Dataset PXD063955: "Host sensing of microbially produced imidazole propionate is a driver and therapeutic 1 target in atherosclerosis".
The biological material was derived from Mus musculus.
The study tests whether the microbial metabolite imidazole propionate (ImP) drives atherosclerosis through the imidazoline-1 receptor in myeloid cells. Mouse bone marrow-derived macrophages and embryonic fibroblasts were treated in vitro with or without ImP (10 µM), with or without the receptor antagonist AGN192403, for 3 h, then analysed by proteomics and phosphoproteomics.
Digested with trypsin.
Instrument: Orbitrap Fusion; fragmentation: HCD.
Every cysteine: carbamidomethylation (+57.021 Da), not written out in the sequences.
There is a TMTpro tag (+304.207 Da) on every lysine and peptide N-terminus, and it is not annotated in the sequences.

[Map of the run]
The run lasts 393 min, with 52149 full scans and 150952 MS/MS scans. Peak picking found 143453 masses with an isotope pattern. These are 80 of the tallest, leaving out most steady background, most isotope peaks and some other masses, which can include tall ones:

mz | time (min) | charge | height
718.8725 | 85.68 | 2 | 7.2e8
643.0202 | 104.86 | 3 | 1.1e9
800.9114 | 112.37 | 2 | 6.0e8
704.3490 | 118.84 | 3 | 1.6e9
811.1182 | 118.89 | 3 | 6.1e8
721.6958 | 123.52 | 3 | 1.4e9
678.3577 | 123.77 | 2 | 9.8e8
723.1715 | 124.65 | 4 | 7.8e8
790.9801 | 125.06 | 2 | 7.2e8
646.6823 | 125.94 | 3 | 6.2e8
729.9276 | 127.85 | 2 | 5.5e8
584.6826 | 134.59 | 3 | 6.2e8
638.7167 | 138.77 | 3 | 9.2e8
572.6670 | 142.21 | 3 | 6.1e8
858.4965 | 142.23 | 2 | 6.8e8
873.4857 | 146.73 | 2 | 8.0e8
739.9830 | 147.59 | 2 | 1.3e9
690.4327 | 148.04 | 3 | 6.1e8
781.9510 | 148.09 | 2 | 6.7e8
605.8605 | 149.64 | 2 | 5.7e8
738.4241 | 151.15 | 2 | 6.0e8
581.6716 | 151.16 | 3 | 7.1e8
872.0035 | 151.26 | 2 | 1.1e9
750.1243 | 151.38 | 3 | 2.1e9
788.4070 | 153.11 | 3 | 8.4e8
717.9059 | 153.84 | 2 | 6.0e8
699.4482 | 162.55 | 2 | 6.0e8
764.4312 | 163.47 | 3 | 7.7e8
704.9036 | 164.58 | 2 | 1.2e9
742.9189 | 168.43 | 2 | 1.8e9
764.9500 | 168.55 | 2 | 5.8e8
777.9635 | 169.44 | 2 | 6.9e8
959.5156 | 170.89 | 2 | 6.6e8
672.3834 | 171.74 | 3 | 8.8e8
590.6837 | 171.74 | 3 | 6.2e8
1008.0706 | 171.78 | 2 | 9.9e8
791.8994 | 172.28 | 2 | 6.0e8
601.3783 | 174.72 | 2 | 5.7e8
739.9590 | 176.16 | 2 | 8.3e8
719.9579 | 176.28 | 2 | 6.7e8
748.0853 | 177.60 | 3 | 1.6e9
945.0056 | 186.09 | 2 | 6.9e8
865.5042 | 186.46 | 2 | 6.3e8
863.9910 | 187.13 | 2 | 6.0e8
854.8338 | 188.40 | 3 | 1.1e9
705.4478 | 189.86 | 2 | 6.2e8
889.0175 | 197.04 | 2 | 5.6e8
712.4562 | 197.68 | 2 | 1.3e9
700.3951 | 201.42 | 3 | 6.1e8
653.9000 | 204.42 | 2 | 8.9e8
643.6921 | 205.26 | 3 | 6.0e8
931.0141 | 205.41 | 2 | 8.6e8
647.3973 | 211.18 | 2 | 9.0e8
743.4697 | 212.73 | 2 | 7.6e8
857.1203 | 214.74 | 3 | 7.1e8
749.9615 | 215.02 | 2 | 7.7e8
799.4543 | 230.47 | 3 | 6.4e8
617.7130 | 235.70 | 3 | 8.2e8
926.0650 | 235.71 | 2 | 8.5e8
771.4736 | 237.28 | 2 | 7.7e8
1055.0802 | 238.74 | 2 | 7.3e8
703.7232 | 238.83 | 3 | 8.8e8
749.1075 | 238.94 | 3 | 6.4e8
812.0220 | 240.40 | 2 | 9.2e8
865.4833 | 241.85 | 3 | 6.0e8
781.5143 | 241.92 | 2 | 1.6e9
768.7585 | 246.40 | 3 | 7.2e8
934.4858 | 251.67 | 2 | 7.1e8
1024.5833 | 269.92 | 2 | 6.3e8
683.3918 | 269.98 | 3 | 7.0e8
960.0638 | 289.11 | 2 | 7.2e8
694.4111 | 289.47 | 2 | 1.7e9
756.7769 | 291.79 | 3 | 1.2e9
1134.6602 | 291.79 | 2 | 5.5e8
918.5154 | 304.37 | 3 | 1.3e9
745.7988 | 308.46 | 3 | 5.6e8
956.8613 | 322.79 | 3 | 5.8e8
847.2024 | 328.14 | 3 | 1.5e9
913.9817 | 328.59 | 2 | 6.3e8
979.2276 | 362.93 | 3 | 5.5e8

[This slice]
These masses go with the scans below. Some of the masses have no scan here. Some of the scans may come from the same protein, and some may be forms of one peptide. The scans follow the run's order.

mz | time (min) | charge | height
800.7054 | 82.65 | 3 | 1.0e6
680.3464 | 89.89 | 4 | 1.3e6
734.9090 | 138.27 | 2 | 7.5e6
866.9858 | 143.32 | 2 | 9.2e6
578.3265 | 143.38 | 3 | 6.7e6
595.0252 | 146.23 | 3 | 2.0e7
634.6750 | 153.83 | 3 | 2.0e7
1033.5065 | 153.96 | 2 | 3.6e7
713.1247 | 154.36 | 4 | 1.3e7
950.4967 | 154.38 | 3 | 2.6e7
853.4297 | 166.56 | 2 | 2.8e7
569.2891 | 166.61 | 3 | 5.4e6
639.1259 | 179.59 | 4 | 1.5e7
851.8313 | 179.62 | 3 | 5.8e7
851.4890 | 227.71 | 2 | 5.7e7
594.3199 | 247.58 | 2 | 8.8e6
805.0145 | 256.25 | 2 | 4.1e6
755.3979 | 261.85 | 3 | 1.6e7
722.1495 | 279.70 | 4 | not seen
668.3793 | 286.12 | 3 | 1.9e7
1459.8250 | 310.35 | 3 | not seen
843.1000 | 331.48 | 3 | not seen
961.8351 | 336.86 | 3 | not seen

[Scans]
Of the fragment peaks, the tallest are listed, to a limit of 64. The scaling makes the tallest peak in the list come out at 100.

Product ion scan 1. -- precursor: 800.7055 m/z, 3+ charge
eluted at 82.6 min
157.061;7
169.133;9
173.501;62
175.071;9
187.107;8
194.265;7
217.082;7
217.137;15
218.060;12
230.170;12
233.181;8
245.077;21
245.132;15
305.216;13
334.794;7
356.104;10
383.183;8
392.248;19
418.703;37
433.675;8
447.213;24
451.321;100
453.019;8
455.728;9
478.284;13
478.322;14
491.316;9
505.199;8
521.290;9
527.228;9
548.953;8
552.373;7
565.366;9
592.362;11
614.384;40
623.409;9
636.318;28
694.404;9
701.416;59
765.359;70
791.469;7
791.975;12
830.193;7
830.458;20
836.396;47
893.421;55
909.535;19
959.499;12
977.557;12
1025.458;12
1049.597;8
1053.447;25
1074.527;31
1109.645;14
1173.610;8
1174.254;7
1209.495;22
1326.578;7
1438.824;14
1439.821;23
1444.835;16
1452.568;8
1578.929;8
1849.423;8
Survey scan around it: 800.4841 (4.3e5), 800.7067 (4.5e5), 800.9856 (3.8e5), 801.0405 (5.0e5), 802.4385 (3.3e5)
Assigned peaks: 451.321 y1, 614.384 y2, 701.416 y3, 830.458 y4, 959.499 y5, 1074.527 y6, 392.248 b1, 521.290 b2, 636.318 b3, 765.359 b4, 836.396 b5, 893.421 b6, 1053.447 b7, 1326.578 b10, 1209.495 b9-H2O, 1025.458 a7, 157.061 int(SS-H2O), 175.071 int(SS), 187.107 int(SV), 217.082 int(ES), 218.060 int(GC), 245.077 int(ED), 305.216 intact tag
Assignment: SEDEAGCSSVDEESYK
Match probability: 99%
Lower-ranked matches: nothing close

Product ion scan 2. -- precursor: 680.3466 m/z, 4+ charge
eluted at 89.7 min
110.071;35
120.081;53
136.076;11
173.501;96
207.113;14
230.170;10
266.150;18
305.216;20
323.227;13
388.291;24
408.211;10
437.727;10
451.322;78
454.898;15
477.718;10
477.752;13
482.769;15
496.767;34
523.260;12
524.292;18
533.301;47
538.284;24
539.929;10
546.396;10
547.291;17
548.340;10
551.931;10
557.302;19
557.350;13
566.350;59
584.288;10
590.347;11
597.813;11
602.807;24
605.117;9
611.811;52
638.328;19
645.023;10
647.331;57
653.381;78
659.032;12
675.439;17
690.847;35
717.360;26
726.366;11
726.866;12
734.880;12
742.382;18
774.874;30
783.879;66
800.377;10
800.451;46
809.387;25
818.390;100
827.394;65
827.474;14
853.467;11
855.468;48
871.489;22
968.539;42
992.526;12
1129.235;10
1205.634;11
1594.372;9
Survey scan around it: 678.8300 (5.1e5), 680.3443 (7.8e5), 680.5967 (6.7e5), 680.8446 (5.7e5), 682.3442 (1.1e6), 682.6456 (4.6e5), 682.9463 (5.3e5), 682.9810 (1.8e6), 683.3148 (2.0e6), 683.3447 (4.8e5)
Assigned peaks: 451.322 y1, 566.350 y2, 653.381 y3, 800.451 y4, 871.489 y5, 968.539 y6, 533.301 y7++, 557.302 b2, 742.382 b5, 855.468 b6, 992.526 b7, 496.767 b7++, 547.291 b8++, 611.811 b9++, 408.211 b9+++, 647.331 b10++, 690.847 b11++, 726.366 b12++, 783.879 b13++, 827.394 b14++, 551.931 b14+++, 584.288 b15+++, 548.340 y2-H2O, 524.292 y7-H2O++, 538.284 b8-H2O++, 602.807 b9-H2O++, 638.328 b10-H2O++, 717.360 b12-H2O++, 774.874 b13-H2O++, 818.390 b14-H2O++, 827.474 a6, 266.150 int(PPA), 110.071 imm(H), 120.081 imm(F), 305.216 intact tag, 726.866 b12++ M+1
Assignment: HDAGGIHTEASADSPPAFSDK
Match probability: 99%
Lower-ranked matches: nothing close

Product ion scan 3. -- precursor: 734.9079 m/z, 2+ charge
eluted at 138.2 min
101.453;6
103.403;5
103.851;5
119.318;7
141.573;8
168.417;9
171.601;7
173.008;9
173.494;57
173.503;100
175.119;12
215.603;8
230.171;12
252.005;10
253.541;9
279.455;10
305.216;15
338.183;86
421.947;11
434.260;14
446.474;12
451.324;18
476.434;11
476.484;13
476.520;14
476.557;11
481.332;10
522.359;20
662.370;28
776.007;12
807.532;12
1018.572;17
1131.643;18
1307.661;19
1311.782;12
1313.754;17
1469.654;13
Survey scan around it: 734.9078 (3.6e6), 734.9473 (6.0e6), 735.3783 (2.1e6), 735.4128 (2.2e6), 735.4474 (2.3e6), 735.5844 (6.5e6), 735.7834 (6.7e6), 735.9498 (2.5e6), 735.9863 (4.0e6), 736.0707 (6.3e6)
Assigned peaks: none
Assignment: no confident match

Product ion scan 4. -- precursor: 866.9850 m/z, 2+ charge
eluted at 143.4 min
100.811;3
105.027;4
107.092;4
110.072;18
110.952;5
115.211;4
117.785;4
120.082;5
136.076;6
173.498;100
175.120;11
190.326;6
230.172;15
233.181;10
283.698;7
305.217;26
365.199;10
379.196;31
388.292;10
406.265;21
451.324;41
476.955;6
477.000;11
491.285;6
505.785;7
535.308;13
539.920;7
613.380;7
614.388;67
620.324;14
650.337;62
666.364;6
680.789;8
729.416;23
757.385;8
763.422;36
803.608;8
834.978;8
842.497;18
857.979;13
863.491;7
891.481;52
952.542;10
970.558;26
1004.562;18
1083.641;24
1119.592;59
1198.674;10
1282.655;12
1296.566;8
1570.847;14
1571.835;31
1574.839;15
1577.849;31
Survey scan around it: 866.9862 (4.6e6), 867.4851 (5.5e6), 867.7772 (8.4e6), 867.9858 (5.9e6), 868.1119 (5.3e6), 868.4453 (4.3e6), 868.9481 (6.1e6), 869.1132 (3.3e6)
Assigned peaks: 451.324 y1, 614.388 y2, 729.416 y3, 842.497 y4, 970.558 y5, 1083.641 y6, 1198.674 y7, 406.265 b1, 535.308 b2, 650.337 b3, 763.422 b4, 891.481 b5, 1004.562 b6, 1119.592 b7, 1282.655 b8, 952.542 y5-H2O, 863.491 a5, 857.979 precursor-H2O++, 136.076 imm(Y), 305.217 intact tag
Assignment: TEDIQLDYK
Match probability: 99%
Lower-ranked matches: nothing close

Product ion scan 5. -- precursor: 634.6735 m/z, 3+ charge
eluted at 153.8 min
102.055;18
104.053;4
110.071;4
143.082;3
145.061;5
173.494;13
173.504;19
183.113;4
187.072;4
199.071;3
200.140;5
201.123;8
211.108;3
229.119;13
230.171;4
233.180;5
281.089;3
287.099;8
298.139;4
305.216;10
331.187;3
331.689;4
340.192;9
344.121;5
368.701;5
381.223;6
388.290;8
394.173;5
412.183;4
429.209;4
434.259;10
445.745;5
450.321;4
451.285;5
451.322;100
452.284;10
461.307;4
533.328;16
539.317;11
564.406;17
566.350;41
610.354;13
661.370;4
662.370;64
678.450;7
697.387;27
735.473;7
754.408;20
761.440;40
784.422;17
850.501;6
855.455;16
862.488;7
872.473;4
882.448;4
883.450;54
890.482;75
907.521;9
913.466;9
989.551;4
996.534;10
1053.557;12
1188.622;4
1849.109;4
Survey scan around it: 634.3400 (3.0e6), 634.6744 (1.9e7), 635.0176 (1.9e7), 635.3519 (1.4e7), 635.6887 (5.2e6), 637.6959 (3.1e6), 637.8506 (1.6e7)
Assigned peaks: 451.322 y1, 566.350 y2, 697.387 y3, 784.422 y4, 913.466 y5, 434.259 b1, 533.328 b2, 662.370 b3, 761.440 b4, 890.482 b5, 989.551 b6, 340.192 y3-H2O++, 872.473 b5-H2O, 862.488 a5, 201.123 int(VE-CO), 211.108 int(VE-H2O), 229.119 int(VE), 102.055 imm(E), 104.053 imm(M), 305.216 intact tag
Assignment: EVEVEVESMDK
Match probability: 99%
Lower-ranked matches: nothing close

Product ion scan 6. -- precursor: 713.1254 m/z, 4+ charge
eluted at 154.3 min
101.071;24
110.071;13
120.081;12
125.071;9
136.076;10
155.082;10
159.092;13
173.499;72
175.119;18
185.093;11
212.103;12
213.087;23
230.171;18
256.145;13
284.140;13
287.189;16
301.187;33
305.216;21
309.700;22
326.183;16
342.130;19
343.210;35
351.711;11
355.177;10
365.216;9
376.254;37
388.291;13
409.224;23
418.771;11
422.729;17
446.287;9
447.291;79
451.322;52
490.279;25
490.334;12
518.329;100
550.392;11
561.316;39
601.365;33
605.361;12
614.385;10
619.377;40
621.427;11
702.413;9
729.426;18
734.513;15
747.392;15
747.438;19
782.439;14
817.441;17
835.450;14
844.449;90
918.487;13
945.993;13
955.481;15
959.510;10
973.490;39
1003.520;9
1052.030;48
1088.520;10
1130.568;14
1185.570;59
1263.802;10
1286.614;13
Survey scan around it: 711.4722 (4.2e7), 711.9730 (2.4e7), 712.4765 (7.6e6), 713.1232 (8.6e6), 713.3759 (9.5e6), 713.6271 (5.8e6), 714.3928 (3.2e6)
Assigned peaks: 175.119 y1, 343.210 y3, 490.279 y4, 561.316 y5, 747.392 y6, 844.449 y7, 422.729 y7++, 973.490 y8, 1088.520 y9, 1185.570 y10, 1286.614 y11, 945.993 y14++, 376.254 b1, 447.291 b2, 518.329 b3, 619.377 b4, 747.438 b5, 959.510 b7, 782.439 b10++, 1003.520 b14++, 326.183 y3-NH3, 955.481 y8-H2O, 601.365 b4-H2O, 729.426 b5-H2O, 490.334 a3, 185.093 int(PD-CO), 213.087 int(PD), 256.145 int(PW-CO), 284.140 int(PW), 342.130 int(PDE), 355.177 int(PWA), 605.361 int(DGK), 702.413 int(PDGK), 817.441 int(PDGKD), 918.487 int(PDGKDT), 101.071 imm(Q), 120.081 imm(F), 159.092 imm(W), 305.216 intact tag
Assignment: AAATQPDGKDTPDEPWAFPAR
Match probability: 99%
Lower-ranked matches: nothing close

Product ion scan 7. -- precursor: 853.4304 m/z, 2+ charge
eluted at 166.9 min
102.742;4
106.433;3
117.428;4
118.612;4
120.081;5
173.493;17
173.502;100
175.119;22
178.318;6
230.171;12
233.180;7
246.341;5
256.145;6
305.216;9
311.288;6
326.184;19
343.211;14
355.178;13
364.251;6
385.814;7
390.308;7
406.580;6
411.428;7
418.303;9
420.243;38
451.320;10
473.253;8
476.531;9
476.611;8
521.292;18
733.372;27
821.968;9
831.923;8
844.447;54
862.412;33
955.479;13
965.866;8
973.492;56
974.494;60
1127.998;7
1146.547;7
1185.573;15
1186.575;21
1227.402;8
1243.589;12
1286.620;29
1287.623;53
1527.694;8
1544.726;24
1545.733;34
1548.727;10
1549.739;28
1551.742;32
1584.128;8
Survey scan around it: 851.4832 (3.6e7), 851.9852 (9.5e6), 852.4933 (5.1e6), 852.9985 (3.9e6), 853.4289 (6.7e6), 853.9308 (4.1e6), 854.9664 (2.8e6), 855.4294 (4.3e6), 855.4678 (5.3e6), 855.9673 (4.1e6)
Compared with scan 6, the neutral mass is about 1143.63 Da lighter. Shared peaks include that scan's y1, y3, y7, y8, y10 and y11.
Assigned peaks: 175.119 y1, 343.211 y3, 844.447 y7, 973.492 y8, 1185.573 y10, 1286.620 y11, 420.243 b1, 521.292 b2, 733.372 b4, 862.412 b5, 326.184 y3-NH3, 473.253 y4-NH3, 955.479 y8-H2O, 355.178 int(PWA), 120.081 imm(F), 305.216 intact tag, 974.494 y8 M+1, 1186.575 y10 M+1
Assignment: DTPDEPWAFPAR
Match probability: 99%
Lower-ranked matches: nothing close

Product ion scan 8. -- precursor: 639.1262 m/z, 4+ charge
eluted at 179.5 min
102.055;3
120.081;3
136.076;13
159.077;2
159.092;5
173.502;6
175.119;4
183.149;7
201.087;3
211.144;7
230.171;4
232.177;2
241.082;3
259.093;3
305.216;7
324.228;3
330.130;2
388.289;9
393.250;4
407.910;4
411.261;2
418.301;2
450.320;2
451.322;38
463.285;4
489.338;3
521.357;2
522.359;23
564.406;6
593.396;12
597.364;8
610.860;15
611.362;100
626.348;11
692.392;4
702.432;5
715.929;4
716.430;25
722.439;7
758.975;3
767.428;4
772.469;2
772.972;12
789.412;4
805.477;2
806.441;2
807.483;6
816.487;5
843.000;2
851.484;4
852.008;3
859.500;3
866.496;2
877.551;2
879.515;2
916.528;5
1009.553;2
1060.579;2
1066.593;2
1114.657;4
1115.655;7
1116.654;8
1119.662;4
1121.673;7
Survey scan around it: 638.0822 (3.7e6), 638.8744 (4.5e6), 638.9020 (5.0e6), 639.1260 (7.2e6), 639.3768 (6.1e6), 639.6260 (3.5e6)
Assigned peaks: 451.322 y1, 522.359 y2, 593.396 y3, 722.439 y4, 851.484 y5, 1009.553 y7, 463.285 b2, 626.348 b3, 789.412 b4, 611.362 b5++, 716.430 b7++, 772.972 b8++, 816.487 b9++, 852.008 b10++, 916.528 b11++, 807.483 b9-H2O++, 843.000 b10-H2O++, 159.077 int(SA), 183.149 int(PL-CO), 201.087 int(AE), 211.144 int(PL), 241.082 int(EE-H2O), 259.093 int(EE), 324.228 int(PLL), 330.130 int(AEE), 411.261 int(PLLS), 102.055 imm(E), 136.076 imm(Y), 305.216 intact tag
Assignment: SAYYKPLLSAEEAAK
Match probability: 99%
Lower-ranked matches: nothing close

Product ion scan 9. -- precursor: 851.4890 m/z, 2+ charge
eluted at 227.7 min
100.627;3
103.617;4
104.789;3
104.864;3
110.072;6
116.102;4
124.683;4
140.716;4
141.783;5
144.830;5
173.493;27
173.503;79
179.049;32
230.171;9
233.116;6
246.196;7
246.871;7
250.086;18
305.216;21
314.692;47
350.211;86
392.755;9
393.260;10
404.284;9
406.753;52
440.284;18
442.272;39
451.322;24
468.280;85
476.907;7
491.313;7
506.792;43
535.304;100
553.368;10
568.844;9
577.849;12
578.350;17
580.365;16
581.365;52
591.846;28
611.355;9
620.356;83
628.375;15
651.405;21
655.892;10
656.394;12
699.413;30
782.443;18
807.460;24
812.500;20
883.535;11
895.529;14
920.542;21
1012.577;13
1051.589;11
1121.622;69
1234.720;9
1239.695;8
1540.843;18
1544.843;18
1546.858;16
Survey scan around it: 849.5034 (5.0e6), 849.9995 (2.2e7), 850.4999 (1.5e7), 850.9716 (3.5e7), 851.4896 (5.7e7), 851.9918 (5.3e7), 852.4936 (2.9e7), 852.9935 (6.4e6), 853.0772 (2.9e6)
Assigned peaks: 451.322 y1, 580.365 y2, 651.405 y3, 782.443 y4, 895.529 y5, 1121.622 y7, 1234.720 y8, 468.280 b1, 581.365 b2, 807.460 b4, 920.542 b5, 1051.589 b6, 440.284 a1, 553.368 a2, 305.216 intact tag
Assignment: YLPELMAEK
Match probability: 99%
Lower-ranked matches: nothing close

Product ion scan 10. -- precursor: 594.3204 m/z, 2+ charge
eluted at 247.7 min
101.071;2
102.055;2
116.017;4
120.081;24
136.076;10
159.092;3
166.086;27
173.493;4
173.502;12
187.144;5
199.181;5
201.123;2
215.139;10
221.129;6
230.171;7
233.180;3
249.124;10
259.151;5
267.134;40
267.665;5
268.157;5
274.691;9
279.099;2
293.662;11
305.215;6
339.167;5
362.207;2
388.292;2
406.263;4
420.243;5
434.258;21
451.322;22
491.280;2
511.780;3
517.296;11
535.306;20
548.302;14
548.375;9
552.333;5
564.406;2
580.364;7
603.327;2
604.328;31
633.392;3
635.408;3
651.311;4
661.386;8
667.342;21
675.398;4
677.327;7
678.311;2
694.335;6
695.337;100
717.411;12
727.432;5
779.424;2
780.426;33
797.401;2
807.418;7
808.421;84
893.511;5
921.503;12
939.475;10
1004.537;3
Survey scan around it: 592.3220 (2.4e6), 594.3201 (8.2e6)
Assigned peaks: 166.086 y1, 267.134 y2, 434.258 b1, 535.306 b2, 695.337 b3, 808.421 b4, 921.503 b5, 249.124 y2-H2O, 362.207 y3-H2O, 517.296 b2-H2O, 677.327 b3-H2O, 1004.537 b6-H2O, 406.263 a1, 667.342 a3, 780.426 a4, 893.511 a5, 187.144 int(IT-CO), 215.139 int(IT), 102.055 imm(E), 120.081 imm(F), 305.215 intact tag
Assignment: ETCLITF
Match probability: 99%
Lower-ranked matches: nothing close

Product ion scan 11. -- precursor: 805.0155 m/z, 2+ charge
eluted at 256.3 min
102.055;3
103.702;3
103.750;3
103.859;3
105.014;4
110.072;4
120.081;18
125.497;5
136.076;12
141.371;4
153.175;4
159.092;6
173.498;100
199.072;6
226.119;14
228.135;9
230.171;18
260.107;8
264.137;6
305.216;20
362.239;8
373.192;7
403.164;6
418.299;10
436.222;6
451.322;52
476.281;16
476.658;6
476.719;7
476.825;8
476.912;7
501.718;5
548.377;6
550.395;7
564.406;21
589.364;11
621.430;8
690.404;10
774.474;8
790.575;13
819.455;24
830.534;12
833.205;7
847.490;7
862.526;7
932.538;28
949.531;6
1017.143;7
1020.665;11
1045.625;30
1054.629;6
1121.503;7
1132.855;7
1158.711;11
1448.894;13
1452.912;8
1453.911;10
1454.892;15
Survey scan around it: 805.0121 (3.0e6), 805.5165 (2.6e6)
Assigned peaks: 451.322 y1, 564.406 y2, 790.575 y4, 1020.665 y6, 362.239 b1, 476.281 b2, 589.364 b3, 819.455 b5, 932.538 b6, 1045.625 b7, 1158.711 b8, 102.055 imm(E), 305.216 intact tag
Assignment: GNITELLLK
Match probability: 99%
Lower-ranked matches: nothing close

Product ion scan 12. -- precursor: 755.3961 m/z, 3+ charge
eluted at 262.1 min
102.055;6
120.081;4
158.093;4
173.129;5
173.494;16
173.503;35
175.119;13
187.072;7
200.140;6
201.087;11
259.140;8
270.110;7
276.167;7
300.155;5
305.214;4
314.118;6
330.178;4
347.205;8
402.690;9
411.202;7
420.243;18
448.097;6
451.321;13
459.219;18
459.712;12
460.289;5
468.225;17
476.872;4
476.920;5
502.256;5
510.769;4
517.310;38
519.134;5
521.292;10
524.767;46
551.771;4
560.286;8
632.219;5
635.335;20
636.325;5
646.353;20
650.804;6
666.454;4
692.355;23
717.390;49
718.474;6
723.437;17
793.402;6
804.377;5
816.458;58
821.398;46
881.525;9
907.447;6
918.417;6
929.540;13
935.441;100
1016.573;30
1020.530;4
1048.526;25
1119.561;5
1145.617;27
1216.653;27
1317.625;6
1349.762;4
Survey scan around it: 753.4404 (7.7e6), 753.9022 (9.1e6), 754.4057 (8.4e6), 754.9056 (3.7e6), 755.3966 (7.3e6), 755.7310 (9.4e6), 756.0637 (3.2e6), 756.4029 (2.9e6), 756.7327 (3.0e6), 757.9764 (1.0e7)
Assigned peaks: 175.119 y1, 276.167 y2, 347.205 y3, 460.289 y4, 517.310 y5, 646.353 y6, 717.390 y7, 816.458 y8, 929.540 y9, 1016.573 y10, 1145.617 y11, 1216.653 y12, 420.243 b1, 521.292 b2, 635.335 b3, 692.355 b4, 821.398 b5, 935.441 b6, 1048.526 b7, 1119.561 b8, 158.093 y1-NH3, 259.140 y2-NH3, 330.178 y3-NH3, 804.377 b5-NH3, 918.417 b6-NH3, 1317.625 b10-H2O, 793.402 a5, 907.447 a6, 1020.530 a7, 187.072 int(GE), 201.087 int(AE), 300.155 int(VAE), 102.055 imm(E), 305.214 intact tag
Assignment: DTNGENIAESLVAEGLATR
Match probability: 99%
Lower-ranked matches: nothing close

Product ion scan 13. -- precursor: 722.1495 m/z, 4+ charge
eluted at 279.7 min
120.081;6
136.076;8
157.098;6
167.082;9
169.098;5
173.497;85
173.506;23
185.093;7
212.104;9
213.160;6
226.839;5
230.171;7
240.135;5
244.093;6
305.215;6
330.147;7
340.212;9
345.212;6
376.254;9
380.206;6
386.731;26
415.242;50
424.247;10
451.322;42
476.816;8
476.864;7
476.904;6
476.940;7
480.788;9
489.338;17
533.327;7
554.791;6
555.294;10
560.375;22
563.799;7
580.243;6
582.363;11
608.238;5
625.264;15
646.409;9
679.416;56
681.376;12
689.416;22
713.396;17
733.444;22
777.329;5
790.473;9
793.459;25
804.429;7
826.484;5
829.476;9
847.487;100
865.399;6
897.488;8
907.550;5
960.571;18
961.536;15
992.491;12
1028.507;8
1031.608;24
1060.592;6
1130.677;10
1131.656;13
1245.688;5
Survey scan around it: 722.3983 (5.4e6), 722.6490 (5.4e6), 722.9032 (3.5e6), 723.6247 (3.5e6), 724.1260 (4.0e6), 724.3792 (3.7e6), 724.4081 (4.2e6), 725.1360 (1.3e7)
Assigned peaks: 451.322 y1, 582.363 y2, 679.416 y3, 340.212 y3++, 793.459 y4, 1131.656 y8, 1245.688 y9, 376.254 b1, 489.338 b2, 560.375 b3, 689.416 b4, 790.473 b5, 847.487 b6, 960.571 b7, 1031.608 b8, 1130.677 b9, 829.476 b6-H2O, 157.098 int(PS-CO), 167.082 int(PS-H2O), 169.098 int(PA), 185.093 int(PS), 212.104 int(NP), 240.135 int(PAA), 625.264 int(PSYYN), 136.076 imm(Y), 305.215 intact tag
Assignment: ALAETGIAVPSYYNPAAVNPMK
Match probability: 99%
Lower-ranked matches: nothing close

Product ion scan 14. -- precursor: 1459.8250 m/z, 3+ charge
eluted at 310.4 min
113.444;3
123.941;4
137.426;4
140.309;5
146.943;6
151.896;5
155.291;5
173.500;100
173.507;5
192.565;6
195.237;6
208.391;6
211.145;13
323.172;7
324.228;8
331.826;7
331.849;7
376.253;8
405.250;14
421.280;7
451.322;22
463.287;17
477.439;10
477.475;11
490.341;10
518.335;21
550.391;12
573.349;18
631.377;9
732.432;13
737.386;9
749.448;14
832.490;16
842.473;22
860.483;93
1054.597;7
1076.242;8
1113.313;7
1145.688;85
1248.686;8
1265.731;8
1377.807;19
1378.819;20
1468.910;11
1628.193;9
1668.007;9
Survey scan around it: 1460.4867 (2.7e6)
Assigned peaks: 451.322 y1, 550.391 y2, 1145.688 y9, 573.349 y9++, 1468.910 y12, 376.253 b1, 463.287 b2, 631.377 b4, 732.432 b5, 860.483 b6, 1054.597 b8, 1377.807 b11, 842.473 b6-H2O, 832.490 a6, 211.145 int(PL), 323.172 int(QPP), 324.228 int(PLL), 405.250 int(PPPL), 421.280 int(PPLL), 518.335 int(PPPLL), 1378.819 b11 M+1
Assignment: ASPATQPPPLLPPSTPGPDATVVGSAPTPLLPPSATAAVK
Match probability: 90%
Lower-ranked matches: nothing close

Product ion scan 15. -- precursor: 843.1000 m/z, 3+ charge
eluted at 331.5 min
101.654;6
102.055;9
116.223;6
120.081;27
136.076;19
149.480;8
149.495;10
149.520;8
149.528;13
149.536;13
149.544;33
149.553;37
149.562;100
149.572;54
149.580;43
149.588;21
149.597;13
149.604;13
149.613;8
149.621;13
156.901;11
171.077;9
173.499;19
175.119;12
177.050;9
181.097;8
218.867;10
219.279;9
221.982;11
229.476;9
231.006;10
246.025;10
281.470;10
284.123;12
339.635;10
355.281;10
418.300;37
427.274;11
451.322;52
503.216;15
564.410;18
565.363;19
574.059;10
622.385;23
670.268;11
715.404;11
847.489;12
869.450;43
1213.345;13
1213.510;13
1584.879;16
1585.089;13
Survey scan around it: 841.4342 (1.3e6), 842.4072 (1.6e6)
Assigned peaks: none
Assignment: unassigned

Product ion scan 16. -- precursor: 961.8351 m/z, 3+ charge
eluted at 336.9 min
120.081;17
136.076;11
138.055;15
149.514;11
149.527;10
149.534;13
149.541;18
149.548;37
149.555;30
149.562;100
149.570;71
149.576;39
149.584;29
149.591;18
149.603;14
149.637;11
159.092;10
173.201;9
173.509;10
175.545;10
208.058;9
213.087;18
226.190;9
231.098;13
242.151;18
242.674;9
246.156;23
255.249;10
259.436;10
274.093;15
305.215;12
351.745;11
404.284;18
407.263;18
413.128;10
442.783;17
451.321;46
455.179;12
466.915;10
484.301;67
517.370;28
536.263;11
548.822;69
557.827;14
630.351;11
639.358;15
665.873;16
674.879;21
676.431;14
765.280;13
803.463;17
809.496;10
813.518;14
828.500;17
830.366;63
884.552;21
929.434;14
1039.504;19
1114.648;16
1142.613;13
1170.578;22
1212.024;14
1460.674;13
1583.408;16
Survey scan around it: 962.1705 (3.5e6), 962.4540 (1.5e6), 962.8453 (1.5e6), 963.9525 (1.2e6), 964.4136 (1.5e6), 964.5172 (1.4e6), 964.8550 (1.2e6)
Assigned peaks: 246.156 y2, 830.366 y7, 929.434 y8, 1170.578 y10, 404.284 b1, 517.370 b2, 813.518 b5, 884.552 b6, 1114.648 b8, 120.081 imm(F), 136.076 imm(Y), 305.215 intact tag
Assignment: VLPAQATEYAFAFIQVPQDEDAR
Match probability: 90%
Lower-ranked matches: nothing close

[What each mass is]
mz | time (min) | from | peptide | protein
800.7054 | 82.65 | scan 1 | SEDEAGCSSVDEESYK | Rsrc2
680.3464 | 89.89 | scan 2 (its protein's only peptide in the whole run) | HDAGGIHTEASADSPPAFSDK | Ptpn12 (rests on one peptide)
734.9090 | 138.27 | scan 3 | not assigned | -
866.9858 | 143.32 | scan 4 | TEDIQLDYK | Mxra8
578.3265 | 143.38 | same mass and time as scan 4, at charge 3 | TEDIQLDYK | Mxra8
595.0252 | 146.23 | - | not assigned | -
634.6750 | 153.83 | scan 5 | EVEVEVESMDK | Snd1
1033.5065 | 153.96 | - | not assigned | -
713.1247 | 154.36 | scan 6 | AAATQPDGKDTPDEPWAFPAR | Snd1
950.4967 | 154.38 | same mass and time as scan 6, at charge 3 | AAATQPDGKDTPDEPWAFPAR | Snd1
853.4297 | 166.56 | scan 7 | DTPDEPWAFPAR | Snd1
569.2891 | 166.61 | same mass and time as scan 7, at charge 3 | DTPDEPWAFPAR | Snd1
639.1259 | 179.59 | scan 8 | SAYYKPLLSAEEAAK | Snd1
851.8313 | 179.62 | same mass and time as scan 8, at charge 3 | SAYYKPLLSAEEAAK | Snd1
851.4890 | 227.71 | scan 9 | YLPELMAEK | Khdrbs1 (or a close relative)
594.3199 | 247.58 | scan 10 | ETCLITF | Snd1
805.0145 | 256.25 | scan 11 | GNITELLLK | Snd1
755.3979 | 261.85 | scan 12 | DTNGENIAESLVAEGLATR | Snd1
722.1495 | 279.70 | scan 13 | ALAETGIAVPSYYNPAAVNPMK | Rsrc2
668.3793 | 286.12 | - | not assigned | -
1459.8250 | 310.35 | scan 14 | ASPATQPPPLLPPSTPGPDATVVGSAPTPLLPPSATAAVK | Khdrbs1
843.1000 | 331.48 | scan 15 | not assigned | -
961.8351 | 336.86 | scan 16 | VLPAQATEYAFAFIQVPQDEDAR | Snd1

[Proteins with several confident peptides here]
- Scans 1 and 13: 2 peptides of Arginine/serine-rich coiled-coil protein 2 (Rsrc2, A2RTL5). These scans cover residues 248-269 and 318-333 of its 376 residues.
- Scans 5, 6, 7, 8, 10, 11, 12 and 16: 8 peptides of Staphylococcal nuclease domain-containing protein 1 (Snd1, Q78PY7). These scans cover residues 63-83, 117-135, 282-290, 547-553, 593-603, 637-651 and 788-810 of its 910 residues.
- Scans 9 and 14: 2 peptides of KH domain-containing, RNA-binding, signal transduction-associated protein 1 (Khdrbs1, Q60749). These scans cover residues 57-96 and 103-111 of its 443 residues. 1 of the peptides could also come from a close relative.